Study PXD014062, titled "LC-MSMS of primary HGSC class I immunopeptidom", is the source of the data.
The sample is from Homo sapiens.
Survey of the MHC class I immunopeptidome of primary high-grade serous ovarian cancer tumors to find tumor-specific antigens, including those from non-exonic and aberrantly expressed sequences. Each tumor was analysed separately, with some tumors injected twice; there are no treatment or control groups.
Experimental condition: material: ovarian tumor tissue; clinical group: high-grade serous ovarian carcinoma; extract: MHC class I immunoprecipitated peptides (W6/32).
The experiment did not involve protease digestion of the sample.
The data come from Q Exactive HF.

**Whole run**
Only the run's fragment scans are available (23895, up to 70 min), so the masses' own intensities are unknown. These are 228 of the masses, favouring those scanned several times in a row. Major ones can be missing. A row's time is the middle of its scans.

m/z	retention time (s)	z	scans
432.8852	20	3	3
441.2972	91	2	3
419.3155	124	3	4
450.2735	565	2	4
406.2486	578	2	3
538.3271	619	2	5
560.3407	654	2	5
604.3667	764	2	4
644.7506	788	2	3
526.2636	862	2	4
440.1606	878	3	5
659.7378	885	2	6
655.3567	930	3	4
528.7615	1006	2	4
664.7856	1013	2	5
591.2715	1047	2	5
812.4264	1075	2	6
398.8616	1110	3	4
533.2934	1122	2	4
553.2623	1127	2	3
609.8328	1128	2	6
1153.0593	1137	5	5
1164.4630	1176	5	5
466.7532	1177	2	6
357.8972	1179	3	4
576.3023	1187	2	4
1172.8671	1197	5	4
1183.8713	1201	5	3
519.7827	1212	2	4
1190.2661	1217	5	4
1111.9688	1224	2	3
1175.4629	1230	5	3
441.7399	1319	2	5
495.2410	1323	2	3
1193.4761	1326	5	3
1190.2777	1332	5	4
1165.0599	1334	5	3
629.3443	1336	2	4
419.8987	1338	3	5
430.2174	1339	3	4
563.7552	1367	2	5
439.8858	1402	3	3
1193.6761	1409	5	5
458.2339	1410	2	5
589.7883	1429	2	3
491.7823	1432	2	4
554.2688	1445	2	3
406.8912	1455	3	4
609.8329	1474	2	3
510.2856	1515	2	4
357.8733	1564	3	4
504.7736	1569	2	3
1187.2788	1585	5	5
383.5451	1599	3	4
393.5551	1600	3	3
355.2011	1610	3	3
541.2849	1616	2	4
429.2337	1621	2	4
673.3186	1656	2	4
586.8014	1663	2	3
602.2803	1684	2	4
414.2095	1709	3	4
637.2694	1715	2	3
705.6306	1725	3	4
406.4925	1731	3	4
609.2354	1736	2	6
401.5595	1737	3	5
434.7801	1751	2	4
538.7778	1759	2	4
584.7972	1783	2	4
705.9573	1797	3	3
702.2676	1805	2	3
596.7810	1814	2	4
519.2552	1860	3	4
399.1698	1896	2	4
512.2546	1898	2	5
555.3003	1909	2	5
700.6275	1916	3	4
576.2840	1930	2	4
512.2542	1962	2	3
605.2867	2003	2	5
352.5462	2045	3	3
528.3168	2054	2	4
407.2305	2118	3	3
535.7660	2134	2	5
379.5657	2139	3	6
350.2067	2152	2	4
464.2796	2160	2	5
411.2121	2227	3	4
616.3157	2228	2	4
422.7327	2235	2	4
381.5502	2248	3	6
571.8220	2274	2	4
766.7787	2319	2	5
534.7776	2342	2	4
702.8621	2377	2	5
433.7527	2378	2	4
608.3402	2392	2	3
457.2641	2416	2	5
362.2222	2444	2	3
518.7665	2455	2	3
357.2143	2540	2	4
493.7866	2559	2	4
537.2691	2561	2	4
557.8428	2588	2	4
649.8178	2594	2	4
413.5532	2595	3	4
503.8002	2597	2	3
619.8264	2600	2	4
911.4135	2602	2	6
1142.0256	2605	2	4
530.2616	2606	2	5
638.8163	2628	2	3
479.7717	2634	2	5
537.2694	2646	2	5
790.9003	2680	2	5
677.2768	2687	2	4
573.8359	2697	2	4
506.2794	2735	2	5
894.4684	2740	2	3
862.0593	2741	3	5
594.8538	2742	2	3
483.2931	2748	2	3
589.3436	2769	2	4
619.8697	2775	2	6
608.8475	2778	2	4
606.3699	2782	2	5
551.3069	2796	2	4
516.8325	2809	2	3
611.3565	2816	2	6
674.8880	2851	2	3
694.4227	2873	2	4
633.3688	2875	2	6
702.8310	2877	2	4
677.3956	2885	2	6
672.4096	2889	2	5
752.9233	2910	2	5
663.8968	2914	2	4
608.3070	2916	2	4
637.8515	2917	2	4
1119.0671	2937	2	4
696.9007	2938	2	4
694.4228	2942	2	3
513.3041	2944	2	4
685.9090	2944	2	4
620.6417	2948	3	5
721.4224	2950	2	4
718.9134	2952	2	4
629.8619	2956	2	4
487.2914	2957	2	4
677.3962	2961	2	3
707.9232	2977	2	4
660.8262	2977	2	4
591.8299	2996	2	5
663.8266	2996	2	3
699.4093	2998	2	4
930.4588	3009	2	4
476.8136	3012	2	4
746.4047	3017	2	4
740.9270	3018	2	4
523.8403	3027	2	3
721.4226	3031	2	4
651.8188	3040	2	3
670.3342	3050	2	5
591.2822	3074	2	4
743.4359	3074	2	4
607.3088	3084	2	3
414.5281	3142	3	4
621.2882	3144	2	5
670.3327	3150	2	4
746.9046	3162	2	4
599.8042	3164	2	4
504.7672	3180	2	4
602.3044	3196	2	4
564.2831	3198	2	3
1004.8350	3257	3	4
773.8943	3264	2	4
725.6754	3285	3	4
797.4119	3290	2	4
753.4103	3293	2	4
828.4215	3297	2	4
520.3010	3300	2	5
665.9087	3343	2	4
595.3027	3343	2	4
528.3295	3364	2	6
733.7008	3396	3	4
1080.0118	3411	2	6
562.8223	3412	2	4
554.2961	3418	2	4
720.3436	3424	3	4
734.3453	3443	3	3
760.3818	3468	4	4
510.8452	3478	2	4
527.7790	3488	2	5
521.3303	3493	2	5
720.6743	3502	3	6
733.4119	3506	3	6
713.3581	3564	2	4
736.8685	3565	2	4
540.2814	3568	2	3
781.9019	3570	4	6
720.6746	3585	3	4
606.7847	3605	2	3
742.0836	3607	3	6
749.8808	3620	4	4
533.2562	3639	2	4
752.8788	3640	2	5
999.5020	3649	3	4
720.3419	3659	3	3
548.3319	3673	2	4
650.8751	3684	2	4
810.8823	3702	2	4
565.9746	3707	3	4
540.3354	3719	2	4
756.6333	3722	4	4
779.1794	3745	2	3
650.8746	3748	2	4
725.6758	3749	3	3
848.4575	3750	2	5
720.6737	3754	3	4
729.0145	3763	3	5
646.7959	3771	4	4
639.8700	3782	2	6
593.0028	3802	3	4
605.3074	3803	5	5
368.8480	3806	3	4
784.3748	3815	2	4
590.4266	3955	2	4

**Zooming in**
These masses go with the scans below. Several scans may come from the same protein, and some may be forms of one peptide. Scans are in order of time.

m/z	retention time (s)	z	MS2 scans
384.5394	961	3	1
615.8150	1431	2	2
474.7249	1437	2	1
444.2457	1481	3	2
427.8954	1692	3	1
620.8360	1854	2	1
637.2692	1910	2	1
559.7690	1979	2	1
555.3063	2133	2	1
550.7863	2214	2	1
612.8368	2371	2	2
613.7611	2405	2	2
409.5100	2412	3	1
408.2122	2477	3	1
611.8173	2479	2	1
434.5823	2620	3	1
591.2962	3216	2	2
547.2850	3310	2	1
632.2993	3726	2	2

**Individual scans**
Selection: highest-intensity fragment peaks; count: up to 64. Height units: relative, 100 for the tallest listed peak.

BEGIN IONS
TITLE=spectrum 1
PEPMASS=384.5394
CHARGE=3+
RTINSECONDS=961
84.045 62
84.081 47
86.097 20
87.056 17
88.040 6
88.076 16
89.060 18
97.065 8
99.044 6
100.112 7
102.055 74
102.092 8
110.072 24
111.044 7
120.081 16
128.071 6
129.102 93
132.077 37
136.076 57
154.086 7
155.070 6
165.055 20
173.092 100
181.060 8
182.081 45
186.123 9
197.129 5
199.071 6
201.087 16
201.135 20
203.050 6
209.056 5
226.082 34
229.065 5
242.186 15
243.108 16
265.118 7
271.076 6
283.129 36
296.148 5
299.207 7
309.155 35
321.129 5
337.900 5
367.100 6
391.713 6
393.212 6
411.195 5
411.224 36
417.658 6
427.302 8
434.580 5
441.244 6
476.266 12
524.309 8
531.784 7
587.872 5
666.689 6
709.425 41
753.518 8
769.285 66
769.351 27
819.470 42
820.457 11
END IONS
Assignment: AENQGKIKTY
How sure: 99%
Assigned peaks: imm(E-H2O) at 84.045; imm(K-NH3) at 84.081; imm(L/I) at 86.097; imm(N) at 87.056; imm(E) at 102.055; imm(Y) at 136.076; a2 at 173.092; y1 at 182.081; b2 at 201.087; y2-H2O at 265.118; y2 at 283.129; int GKI at 299.207; y3-H2O at 393.212; y3 at 411.224; int GKIK at 427.302; y8²⁺ at 476.266; y4 at 524.309; y9-H2O²⁺ at 531.784; y6 at 709.425; y7-H2O at 819.470; y7-NH3 at 820.457

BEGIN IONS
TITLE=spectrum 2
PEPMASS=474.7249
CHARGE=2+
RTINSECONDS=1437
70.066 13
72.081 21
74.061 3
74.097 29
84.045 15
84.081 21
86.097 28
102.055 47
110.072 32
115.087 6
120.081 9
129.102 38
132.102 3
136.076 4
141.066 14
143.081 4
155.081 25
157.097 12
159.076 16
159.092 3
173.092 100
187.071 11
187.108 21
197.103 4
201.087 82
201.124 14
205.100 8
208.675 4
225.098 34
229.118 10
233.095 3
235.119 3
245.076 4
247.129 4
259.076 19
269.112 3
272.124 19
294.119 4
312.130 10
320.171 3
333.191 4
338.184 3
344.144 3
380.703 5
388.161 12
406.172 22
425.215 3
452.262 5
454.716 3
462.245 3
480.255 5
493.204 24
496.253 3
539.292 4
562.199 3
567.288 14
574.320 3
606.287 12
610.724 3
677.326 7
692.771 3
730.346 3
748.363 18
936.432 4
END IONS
Assignment: AEAALSHSY
How sure: 99%
Assigned peaks: imm(E-H2O) at 84.045; imm(L/I) at 86.097; imm(E) at 102.055; imm(H) at 110.072; int AA-CO at 115.087; imm(Y) at 136.076; int AA at 143.081; a2 at 173.092; int SH-CO at 197.103; b2 at 201.087; int LS at 201.124; int SH at 225.098; y2 at 269.112; b3 at 272.124; int SHS-H2O at 294.119; int SHS at 312.130; int LSH-H2O at 320.171; int LSH at 338.184; y3-H2O at 388.161; y3 at 406.172; int LSHS at 425.215; y4 at 493.204; y5 at 606.287; y6 at 677.326; y7-H2O at 730.346; y7 at 748.363

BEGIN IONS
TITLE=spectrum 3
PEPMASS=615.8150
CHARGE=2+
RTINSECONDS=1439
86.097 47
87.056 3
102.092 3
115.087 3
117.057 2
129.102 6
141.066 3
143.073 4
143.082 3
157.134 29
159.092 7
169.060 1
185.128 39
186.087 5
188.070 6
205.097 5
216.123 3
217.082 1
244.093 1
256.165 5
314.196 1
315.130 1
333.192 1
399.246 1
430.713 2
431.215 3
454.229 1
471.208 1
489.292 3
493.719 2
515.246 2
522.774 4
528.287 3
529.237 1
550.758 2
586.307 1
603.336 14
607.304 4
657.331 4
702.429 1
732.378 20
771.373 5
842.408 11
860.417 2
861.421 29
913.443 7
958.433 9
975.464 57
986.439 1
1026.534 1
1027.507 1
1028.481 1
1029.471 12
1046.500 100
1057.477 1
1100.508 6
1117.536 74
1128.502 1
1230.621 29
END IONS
Assignment: IAANEENRKW
How sure: 99%
Assigned peaks: imm(L/I) at 86.097; imm(N) at 87.056; int AA-CO at 115.087; int AA at 143.082; a2 at 157.134; imm(W) at 159.092; b2 at 185.128; int AN at 186.087; y1 at 205.097; int NE at 244.093; b3 at 256.165; int ANE at 315.130; y2 at 333.192; int NRK at 399.246; y6²⁺ at 431.215; y3 at 489.292; y8-NH3²⁺ at 515.246; int ENRK at 528.287; int EENR at 529.237; y9-NH3²⁺ at 550.758; y4-NH3 at 586.307; y4 at 603.336; p-NH3²⁺ at 607.304; y5 at 732.378; y6 at 861.421; y7-NH3 at 958.433; y7 at 975.464; b9 at 1026.534; y8-H2O at 1028.481; y8-NH3 at 1029.471; y8 at 1046.500; y9-NH3 at 1100.508; y9 at 1117.536; p at 1230.621

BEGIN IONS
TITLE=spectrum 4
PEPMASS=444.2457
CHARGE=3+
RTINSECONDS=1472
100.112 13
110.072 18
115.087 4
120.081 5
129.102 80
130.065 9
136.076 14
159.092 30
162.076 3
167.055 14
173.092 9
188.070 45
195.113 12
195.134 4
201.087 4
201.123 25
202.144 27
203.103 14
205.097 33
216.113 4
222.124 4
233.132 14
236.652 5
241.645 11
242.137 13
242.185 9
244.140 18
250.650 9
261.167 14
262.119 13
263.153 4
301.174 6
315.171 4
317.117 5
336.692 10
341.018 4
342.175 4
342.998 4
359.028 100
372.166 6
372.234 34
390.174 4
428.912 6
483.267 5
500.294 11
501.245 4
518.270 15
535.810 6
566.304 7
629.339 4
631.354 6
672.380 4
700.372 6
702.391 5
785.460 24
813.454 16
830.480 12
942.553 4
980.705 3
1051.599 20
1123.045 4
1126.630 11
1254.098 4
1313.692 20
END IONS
Assignment: RSKQEALKQGW
How sure: 99%
Assigned peaks: imm(W) at 159.092; y1 at 205.097; b4-H2O²⁺ at 241.645; b4-NH3²⁺ at 242.137; b2 at 244.140; b4²⁺ at 250.650; y2 at 262.119; b5²⁺ at 315.171; b6-NH3²⁺ at 342.175; y3-H2O at 372.166; b3 at 372.234; y3 at 390.174; b4-NH3 at 483.267; b4 at 500.294; y4-NH3 at 501.245; y4 at 518.270; b5 at 629.339; y5 at 631.354; a6 at 672.380; b6 at 700.372; y6 at 702.391; a7 at 785.460; b7 at 813.454; b9-H2O at 1051.599; b10 at 1126.630

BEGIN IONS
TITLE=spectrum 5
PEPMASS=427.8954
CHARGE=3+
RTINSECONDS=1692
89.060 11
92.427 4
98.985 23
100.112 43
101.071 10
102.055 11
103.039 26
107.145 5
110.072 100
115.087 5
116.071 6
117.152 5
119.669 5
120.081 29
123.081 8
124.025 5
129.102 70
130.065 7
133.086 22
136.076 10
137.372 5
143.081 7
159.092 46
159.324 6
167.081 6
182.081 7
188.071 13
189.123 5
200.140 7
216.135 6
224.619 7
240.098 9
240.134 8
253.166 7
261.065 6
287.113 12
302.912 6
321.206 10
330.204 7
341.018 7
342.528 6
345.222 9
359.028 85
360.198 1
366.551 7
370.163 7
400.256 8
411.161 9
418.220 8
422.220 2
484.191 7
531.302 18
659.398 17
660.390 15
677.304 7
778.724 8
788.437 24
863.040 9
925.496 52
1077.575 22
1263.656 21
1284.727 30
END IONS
Assignment: QEVHEKLRGW
How sure: 99%
Assigned peaks: a1 at 101.071; imm(E) at 102.055; imm(H) at 110.072; imm(W) at 159.092; b2-H2O at 240.098; y5²⁺ at 330.204; y3 at 418.220; p-NH3³⁺ at 422.220; y4 at 531.302; y5 at 659.398; y6 at 788.437; y7 at 925.496; b9 at 1077.575

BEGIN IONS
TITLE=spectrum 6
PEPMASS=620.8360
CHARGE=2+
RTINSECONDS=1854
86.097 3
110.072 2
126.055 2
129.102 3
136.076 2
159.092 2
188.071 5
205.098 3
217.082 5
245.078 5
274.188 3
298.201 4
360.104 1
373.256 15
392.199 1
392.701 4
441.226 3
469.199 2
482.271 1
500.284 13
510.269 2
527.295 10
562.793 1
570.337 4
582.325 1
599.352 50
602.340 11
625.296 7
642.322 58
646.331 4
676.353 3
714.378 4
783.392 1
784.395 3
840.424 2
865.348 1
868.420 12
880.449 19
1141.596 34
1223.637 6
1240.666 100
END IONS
Assignment: RLAADDPEVRV
How sure: 90%
Assigned peaks: imm(L/I) at 86.097; y2 at 274.188; y3 at 373.256; int PEVR at 482.271; b5-NH3 at 510.269; b5 at 527.295; y5-NH3 at 582.325; y5 at 599.352; b6-NH3 at 625.296; b6 at 642.322; y6 at 714.378; a8 at 840.424; b8 at 868.420; p at 1240.666

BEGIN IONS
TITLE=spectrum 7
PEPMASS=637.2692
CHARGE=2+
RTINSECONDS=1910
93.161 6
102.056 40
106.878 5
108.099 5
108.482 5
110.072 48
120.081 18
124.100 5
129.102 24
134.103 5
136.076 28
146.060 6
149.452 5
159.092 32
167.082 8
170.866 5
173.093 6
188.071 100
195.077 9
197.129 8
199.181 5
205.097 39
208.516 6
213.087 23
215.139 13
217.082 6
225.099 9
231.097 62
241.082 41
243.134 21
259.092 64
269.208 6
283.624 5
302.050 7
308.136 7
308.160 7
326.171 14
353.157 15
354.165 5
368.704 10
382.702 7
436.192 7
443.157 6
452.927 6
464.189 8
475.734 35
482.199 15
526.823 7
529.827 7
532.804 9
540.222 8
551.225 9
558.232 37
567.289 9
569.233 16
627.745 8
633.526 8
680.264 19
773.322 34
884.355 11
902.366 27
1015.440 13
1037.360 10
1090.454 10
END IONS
Assignment: EEIESQHSEW
How sure: 99%
Assigned peaks: a1 at 102.056; imm(H) at 110.072; imm(W) at 159.092; y1 at 205.097; int EI-CO at 215.139; int ES at 217.082; int HS at 225.099; a2 at 231.097; b2-H2O at 241.082; int EI at 243.134; b2 at 259.092; int SQH at 353.157; b3-H2O at 354.165; int ESQH at 482.199; y4-H2O at 540.222; y4 at 558.232; y6 at 773.322; y7-H2O at 884.355; y7 at 902.366; y8 at 1015.440

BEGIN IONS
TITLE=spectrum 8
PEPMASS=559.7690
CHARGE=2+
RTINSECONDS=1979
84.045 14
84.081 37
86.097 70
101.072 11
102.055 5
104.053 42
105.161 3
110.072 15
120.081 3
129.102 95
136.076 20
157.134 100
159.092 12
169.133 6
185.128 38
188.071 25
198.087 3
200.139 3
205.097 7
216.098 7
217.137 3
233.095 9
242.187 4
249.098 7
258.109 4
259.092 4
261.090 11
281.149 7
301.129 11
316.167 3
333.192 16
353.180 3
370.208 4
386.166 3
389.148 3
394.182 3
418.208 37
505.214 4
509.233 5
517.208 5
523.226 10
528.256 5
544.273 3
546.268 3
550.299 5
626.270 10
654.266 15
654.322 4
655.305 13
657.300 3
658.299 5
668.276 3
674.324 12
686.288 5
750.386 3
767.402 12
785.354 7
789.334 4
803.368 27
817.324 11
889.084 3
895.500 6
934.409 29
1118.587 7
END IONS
Assignment: ALMEQQHYV
How sure: 99%
Assigned peaks: imm(E-H2O) at 84.045; imm(L/I) at 86.097; imm(Q) at 101.072; imm(E) at 102.055; imm(M) at 104.053; imm(H) at 110.072; imm(Y) at 136.076; a2 at 157.134; b2 at 185.128; int ME-CO at 233.095; int EQ at 258.109; int ME at 261.090; y2 at 281.149; int HY at 301.129; b3 at 316.167; int EQQ at 386.166; int MEQ at 389.148; int QQH at 394.182; y3 at 418.208; int MEQQ at 517.208; int EQQH at 523.226; y4-H2O at 528.256; y4 at 546.268; y5-NH3 at 657.300; y5 at 674.324; y6-H2O at 785.354; y6 at 803.368; y7 at 934.409

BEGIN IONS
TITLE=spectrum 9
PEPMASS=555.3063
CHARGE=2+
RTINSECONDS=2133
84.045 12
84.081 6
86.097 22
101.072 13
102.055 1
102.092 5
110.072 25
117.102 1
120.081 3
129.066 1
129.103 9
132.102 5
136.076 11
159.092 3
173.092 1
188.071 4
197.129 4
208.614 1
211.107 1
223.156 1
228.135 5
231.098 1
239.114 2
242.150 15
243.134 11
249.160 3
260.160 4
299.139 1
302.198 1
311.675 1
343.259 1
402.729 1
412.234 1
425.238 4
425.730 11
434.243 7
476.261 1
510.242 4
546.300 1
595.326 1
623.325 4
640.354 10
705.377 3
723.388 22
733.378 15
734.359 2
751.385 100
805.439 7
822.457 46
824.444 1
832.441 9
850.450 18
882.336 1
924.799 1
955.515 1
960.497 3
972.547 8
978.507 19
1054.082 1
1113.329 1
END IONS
Assignment: HTRDLQVQL
How sure: 99%
Assigned peaks: imm(Q-NH3) at 84.045; imm(L/I) at 86.097; imm(Q) at 101.072; imm(H) at 110.072; y1 at 132.102; int QV at 228.135; b2 at 239.114; y2-H2O at 242.150; y2-NH3 at 243.134; y2 at 260.160; b7²⁺ at 425.730; b4 at 510.242; p-H2O²⁺ at 546.300; b5 at 623.325; a6 at 723.388; b6-H2O at 733.378; b6-NH3 at 734.359; b6 at 751.385; a7 at 822.457; b7-H2O at 832.441; b7 at 850.450; y8-NH3 at 955.515; b8-H2O at 960.497; y8 at 972.547; b8 at 978.507

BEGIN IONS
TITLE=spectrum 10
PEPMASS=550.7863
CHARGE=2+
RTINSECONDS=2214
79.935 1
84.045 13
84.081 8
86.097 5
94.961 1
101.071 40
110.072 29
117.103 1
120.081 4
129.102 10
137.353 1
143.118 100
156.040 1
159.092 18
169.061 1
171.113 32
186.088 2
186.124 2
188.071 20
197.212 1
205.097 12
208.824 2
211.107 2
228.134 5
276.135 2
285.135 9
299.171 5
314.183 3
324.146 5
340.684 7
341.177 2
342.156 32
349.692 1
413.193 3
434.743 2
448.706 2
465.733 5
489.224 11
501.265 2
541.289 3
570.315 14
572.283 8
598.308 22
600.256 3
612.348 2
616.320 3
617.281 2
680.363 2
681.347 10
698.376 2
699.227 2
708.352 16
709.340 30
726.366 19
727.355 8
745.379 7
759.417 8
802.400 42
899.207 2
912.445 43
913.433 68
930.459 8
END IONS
Assignment: AVQGKQFHW
How sure: 99%
Assigned peaks: imm(Q-NH3) at 84.045; imm(K-NH3) at 84.081; imm(Q) at 101.071; imm(H) at 110.072; imm(F) at 120.081; a2 at 143.118; imm(W) at 159.092; b2 at 171.113; int QG at 186.088; int GK at 186.124; y1 at 205.097; int VQ at 228.134; int QF at 276.135; int FH at 285.135; b3 at 299.171; int QGK at 314.183; y2-H2O at 324.146; y2 at 342.156; int QFH at 413.193; y7²⁺ at 465.733; y3 at 489.224; int KQFH at 541.289; y4-NH3 at 600.256; b6 at 612.348; y4 at 617.281; y5 at 745.379; b7 at 759.417; y6 at 802.400; y7-NH3 at 913.433; y7 at 930.459

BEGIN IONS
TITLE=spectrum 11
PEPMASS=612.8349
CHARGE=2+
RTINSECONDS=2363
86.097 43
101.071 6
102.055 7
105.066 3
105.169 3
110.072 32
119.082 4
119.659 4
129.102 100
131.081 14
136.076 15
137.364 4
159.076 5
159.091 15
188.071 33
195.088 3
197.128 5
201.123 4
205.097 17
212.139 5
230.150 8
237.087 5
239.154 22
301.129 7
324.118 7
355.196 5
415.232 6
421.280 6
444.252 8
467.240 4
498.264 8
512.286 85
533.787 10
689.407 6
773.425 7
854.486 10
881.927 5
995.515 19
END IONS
Assignment: KTPEKEPPLW
How sure: 90%
Assigned peaks: imm(L/I) at 86.097; imm(E) at 102.055; imm(W) at 159.091; y1 at 205.097; b2-H2O at 212.139; b2 at 230.150; int PEK at 355.196; y3 at 415.232; y8²⁺ at 498.264; y4 at 512.286; y8 at 995.515

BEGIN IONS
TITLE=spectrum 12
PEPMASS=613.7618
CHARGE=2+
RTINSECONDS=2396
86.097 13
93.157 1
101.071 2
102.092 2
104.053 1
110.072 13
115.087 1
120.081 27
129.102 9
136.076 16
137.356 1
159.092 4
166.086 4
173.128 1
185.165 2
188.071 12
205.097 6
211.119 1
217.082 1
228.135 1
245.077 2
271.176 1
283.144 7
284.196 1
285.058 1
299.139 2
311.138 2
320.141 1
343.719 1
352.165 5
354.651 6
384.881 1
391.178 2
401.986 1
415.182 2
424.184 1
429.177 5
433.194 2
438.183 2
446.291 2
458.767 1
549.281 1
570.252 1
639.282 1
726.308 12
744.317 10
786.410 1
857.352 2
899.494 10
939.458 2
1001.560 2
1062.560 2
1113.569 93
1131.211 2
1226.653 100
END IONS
Assignment: HTGHHSSMFW
How sure: 99%
Assigned peaks: imm(M) at 104.053; imm(H) at 110.072; imm(F) at 120.081; imm(W) at 159.092; y1 at 205.097; a2 at 211.119; b6-H2O²⁺ at 320.141; y2 at 352.165; b4-H2O at 415.182; b8-H2O²⁺ at 429.177; b4 at 433.194; b8²⁺ at 438.183; b5 at 570.252; b7-H2O at 726.308; b7 at 744.317; b8-H2O at 857.352

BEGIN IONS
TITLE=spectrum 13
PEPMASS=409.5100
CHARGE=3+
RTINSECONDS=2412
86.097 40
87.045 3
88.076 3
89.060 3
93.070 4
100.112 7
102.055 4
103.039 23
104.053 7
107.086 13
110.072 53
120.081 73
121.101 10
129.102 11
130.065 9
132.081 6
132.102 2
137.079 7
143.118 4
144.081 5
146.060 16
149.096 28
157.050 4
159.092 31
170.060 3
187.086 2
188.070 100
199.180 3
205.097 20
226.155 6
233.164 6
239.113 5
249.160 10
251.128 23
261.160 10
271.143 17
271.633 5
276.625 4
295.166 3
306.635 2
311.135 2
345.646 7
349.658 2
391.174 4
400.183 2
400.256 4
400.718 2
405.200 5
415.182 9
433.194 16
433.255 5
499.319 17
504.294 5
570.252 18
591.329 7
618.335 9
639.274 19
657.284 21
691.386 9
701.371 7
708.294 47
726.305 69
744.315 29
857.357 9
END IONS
Same neutral mass as scan 12, in a different charge state and at about the same time. Recurring here: that scan's b4, b5, b7 and y1.
Assignment: HTGHHSSMFW
How sure: 99%
Assigned peaks: imm(M) at 104.053; imm(H) at 110.072; imm(F) at 120.081; imm(W) at 159.092; y1-H2O at 187.086; y1 at 205.097; b2 at 239.113; b5-H2O²⁺ at 276.625; y7³⁺ at 311.135; a4 at 405.200; b4-H2O at 415.182; b4 at 433.194; b5 at 570.252; b6-H2O at 639.274; b6 at 657.284; b7-H2O at 726.305; b7 at 744.315

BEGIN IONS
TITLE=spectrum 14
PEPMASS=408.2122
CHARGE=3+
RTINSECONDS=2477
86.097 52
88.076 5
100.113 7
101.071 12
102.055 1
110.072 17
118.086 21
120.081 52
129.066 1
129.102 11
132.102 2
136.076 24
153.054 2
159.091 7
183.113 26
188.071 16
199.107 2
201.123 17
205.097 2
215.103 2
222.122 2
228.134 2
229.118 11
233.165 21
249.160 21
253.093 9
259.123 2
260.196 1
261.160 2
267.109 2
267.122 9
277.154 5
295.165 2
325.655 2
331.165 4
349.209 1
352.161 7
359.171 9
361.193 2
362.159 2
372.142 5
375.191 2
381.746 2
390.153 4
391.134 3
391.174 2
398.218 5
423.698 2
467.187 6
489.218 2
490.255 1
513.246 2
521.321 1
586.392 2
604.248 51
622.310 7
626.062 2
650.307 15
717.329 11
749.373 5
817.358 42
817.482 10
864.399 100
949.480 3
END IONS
Assignment: FLHDHVDLQV
How sure: 99%
Assigned peaks: imm(L/I) at 86.097; imm(Q) at 101.071; imm(H) at 110.072; y1 at 118.086; imm(F) at 120.081; int VD at 215.103; y2-H2O at 228.134; y2-NH3 at 229.118; a2 at 233.165; int HD at 253.093; b2 at 261.160; b5²⁺ at 325.655; int DHV at 352.161; b6²⁺ at 375.191; int HDH at 390.153; b3 at 398.218; b7-H2O²⁺ at 423.698; int DHVD at 467.187; int HDHV at 489.218; b4 at 513.246; a5 at 622.310; b5 at 650.307; b6 at 749.373; b7 at 864.399

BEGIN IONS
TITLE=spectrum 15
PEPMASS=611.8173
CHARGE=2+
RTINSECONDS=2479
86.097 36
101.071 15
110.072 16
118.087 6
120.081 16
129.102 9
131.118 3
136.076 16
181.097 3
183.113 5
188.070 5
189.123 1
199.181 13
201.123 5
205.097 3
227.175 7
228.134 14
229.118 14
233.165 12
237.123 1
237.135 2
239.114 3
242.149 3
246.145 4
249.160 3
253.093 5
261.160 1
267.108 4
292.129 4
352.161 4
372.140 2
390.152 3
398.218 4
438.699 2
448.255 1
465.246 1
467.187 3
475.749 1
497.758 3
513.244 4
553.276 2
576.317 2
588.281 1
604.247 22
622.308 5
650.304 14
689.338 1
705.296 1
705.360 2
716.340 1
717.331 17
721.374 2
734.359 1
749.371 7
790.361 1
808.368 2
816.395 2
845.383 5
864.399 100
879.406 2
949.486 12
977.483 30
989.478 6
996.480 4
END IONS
Same neutral mass as scan 14, at another charge and at about the same time. The peaks in common include that scan's b2, b3, b4, b5, b6, b7 and y1.
Assignment: FLHDHVDLQV
How sure: 99%
Assigned peaks: imm(L/I) at 86.097; imm(Q) at 101.071; imm(H) at 110.072; y1 at 118.087; imm(F) at 120.081; y2-H2O at 228.134; y2-NH3 at 229.118; a2 at 233.165; int HV at 237.135; int LQ at 242.149; y2 at 246.145; int HD at 253.093; b2 at 261.160; int DHV at 352.161; int HDH at 390.152; b3 at 398.218; int HVDL at 465.246; int DHVD at 467.187; b4 at 513.244; b9²⁺ at 553.276; a5 at 622.308; b5 at 650.304; a6 at 721.374; b6 at 749.371; b7 at 864.399; a8 at 949.486; b8 at 977.483
Likely also present: LLYQEGAKMAV, charge 2, m/z 611.83; its peaks: y2 at 189.123; b2 at 227.175; y4 at 448.255; y6 at 576.317; y7 at 705.360; y9 at 996.480

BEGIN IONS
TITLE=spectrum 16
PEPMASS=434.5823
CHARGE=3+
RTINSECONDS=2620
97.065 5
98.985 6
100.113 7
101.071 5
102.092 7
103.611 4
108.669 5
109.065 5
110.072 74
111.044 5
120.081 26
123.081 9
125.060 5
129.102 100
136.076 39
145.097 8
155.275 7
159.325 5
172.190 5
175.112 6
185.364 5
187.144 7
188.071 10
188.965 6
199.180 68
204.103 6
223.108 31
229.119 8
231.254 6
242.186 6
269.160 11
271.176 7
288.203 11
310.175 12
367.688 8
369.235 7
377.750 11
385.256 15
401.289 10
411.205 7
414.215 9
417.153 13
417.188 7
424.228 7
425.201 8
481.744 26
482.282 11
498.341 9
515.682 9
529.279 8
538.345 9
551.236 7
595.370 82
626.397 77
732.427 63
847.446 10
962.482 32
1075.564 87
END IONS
Assignment: ILLDDHGHIRI
How sure: 99%
Assigned peaks: imm(H) at 110.072; a2 at 199.180; int LD at 229.119; y2-NH3 at 271.176; y2 at 288.203; y3 at 401.289; y7²⁺ at 424.228; y8²⁺ at 481.744; y9-H2O²⁺ at 529.279; y4 at 538.345; y5 at 595.370; y6 at 732.427; y7 at 847.446; y8 at 962.482; y9 at 1075.564

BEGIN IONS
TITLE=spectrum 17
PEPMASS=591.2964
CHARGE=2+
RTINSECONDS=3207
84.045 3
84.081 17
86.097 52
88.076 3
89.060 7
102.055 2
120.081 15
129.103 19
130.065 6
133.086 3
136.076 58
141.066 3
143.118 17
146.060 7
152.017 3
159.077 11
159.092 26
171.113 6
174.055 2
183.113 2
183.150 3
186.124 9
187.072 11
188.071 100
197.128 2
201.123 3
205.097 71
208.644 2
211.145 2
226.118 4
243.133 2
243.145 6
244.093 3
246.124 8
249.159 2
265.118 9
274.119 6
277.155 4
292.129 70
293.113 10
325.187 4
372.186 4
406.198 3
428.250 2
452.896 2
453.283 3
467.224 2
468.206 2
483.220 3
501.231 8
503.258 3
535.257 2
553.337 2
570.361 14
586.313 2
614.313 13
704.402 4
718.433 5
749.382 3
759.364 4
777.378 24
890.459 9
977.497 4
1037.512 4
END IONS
Assignment: GEGKELYLSW
How sure: 99%
Assigned peaks: imm(E-H2O) at 84.045; imm(K-NH3) at 84.081; imm(L/I) at 86.097; imm(E) at 102.055; imm(Y) at 136.076; a2 at 159.077; imm(W) at 159.092; int LS-H2O at 183.113; int GK at 186.124; b2 at 187.072; int LS at 201.123; y1 at 205.097; int EL at 243.133; b3 at 244.093; int LY-CO at 249.159; y2-H2O at 274.119; int LY at 277.155; y2 at 292.129; b4 at 372.186; int ELY at 406.198; int GKEL at 428.250; b5-H2O at 483.220; b5 at 501.231; b6 at 614.313; a7 at 749.382; b7-H2O at 759.364; b7 at 777.378; b8 at 890.459; b9 at 977.497

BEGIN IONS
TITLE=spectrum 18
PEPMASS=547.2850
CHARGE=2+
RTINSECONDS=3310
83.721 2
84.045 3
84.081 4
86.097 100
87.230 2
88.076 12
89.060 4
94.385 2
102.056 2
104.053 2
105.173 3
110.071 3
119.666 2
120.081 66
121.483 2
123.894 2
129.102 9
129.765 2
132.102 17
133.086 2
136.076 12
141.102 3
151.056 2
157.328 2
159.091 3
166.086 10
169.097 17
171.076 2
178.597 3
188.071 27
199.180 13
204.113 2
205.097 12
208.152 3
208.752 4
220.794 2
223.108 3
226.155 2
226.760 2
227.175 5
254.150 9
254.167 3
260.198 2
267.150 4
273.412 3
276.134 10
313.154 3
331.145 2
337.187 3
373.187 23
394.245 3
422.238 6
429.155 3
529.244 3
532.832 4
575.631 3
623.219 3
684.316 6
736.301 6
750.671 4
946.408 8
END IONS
Assignment: none found

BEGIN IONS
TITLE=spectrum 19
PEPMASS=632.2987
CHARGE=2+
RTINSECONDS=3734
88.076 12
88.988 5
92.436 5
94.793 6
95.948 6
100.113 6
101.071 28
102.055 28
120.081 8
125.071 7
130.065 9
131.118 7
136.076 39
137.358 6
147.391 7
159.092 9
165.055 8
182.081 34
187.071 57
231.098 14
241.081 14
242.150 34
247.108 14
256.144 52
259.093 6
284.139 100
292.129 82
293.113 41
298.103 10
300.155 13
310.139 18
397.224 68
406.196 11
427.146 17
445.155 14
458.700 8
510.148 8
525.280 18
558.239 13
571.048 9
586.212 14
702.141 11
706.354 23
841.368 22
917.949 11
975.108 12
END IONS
Assignment: EEGEIPWLQY
How sure: 99%
Assigned peaks: imm(Q) at 101.071; a1 at 102.055; imm(Y) at 136.076; imm(W) at 159.092; y1 at 182.081; a2 at 231.098; b2-H2O at 241.081; b2 at 259.093; y2-H2O at 292.129; y2-NH3 at 293.113; b3-H2O at 298.103; int GEI at 300.155; y2 at 310.139; int IPW at 397.224; y3-NH3 at 406.196; b4-H2O at 427.146; b4 at 445.155; int PWLQ at 525.280; b5 at 558.239; y5 at 706.354; b7 at 841.368

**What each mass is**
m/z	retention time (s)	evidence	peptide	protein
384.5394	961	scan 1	AENQGKIKTY	ARMCX1
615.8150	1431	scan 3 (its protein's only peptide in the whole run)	IAANEENRKW	SH3BGRL (rests on one peptide)
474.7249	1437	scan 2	AEAALSHSY	CDK18
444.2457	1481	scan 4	RSKQEALKQGW	MYO10
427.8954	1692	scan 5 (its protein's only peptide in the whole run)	QEVHEKLRGW	TPI1 (rests on one peptide)
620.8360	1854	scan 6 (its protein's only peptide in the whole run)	RLAADDPEVRV	EFNA1 (rests on one peptide)
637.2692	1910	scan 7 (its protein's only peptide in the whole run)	EEIESQHSEW	SESTD1 (rests on one peptide)
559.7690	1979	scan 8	ALMEQQHYV	ITGB8
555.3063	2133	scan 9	HTRDLQVQL	ITGA3
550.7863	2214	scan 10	AVQGKQFHW	ITGB8
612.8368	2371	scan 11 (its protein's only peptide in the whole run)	KTPEKEPPLW	RGPD5 (or a close relative) (rests on one peptide)
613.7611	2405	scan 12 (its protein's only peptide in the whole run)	HTGHHSSMFW	PRMT5 (rests on one peptide)
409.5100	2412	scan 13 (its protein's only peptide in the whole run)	HTGHHSSMFW	PRMT5 (rests on one peptide)
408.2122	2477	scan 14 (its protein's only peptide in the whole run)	FLHDHVDLQV	EIF4G2 (rests on one peptide)
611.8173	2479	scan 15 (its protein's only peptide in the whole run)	FLHDHVDLQV	EIF4G2 (rests on one peptide)
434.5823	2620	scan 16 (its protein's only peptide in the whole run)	ILLDDHGHIRI	GRK6 (rests on one peptide)
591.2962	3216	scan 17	GEGKELYLSW	POR
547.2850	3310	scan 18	not assigned	-
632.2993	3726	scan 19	EEGEIPWLQY	PJA2 (or a close relative)

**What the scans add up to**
- Scans 8 and 10: 2 peptides of Integrin beta-8 (ITGB8, P26012). These scans cover residues 342-350 and 662-670 of its 769 residues.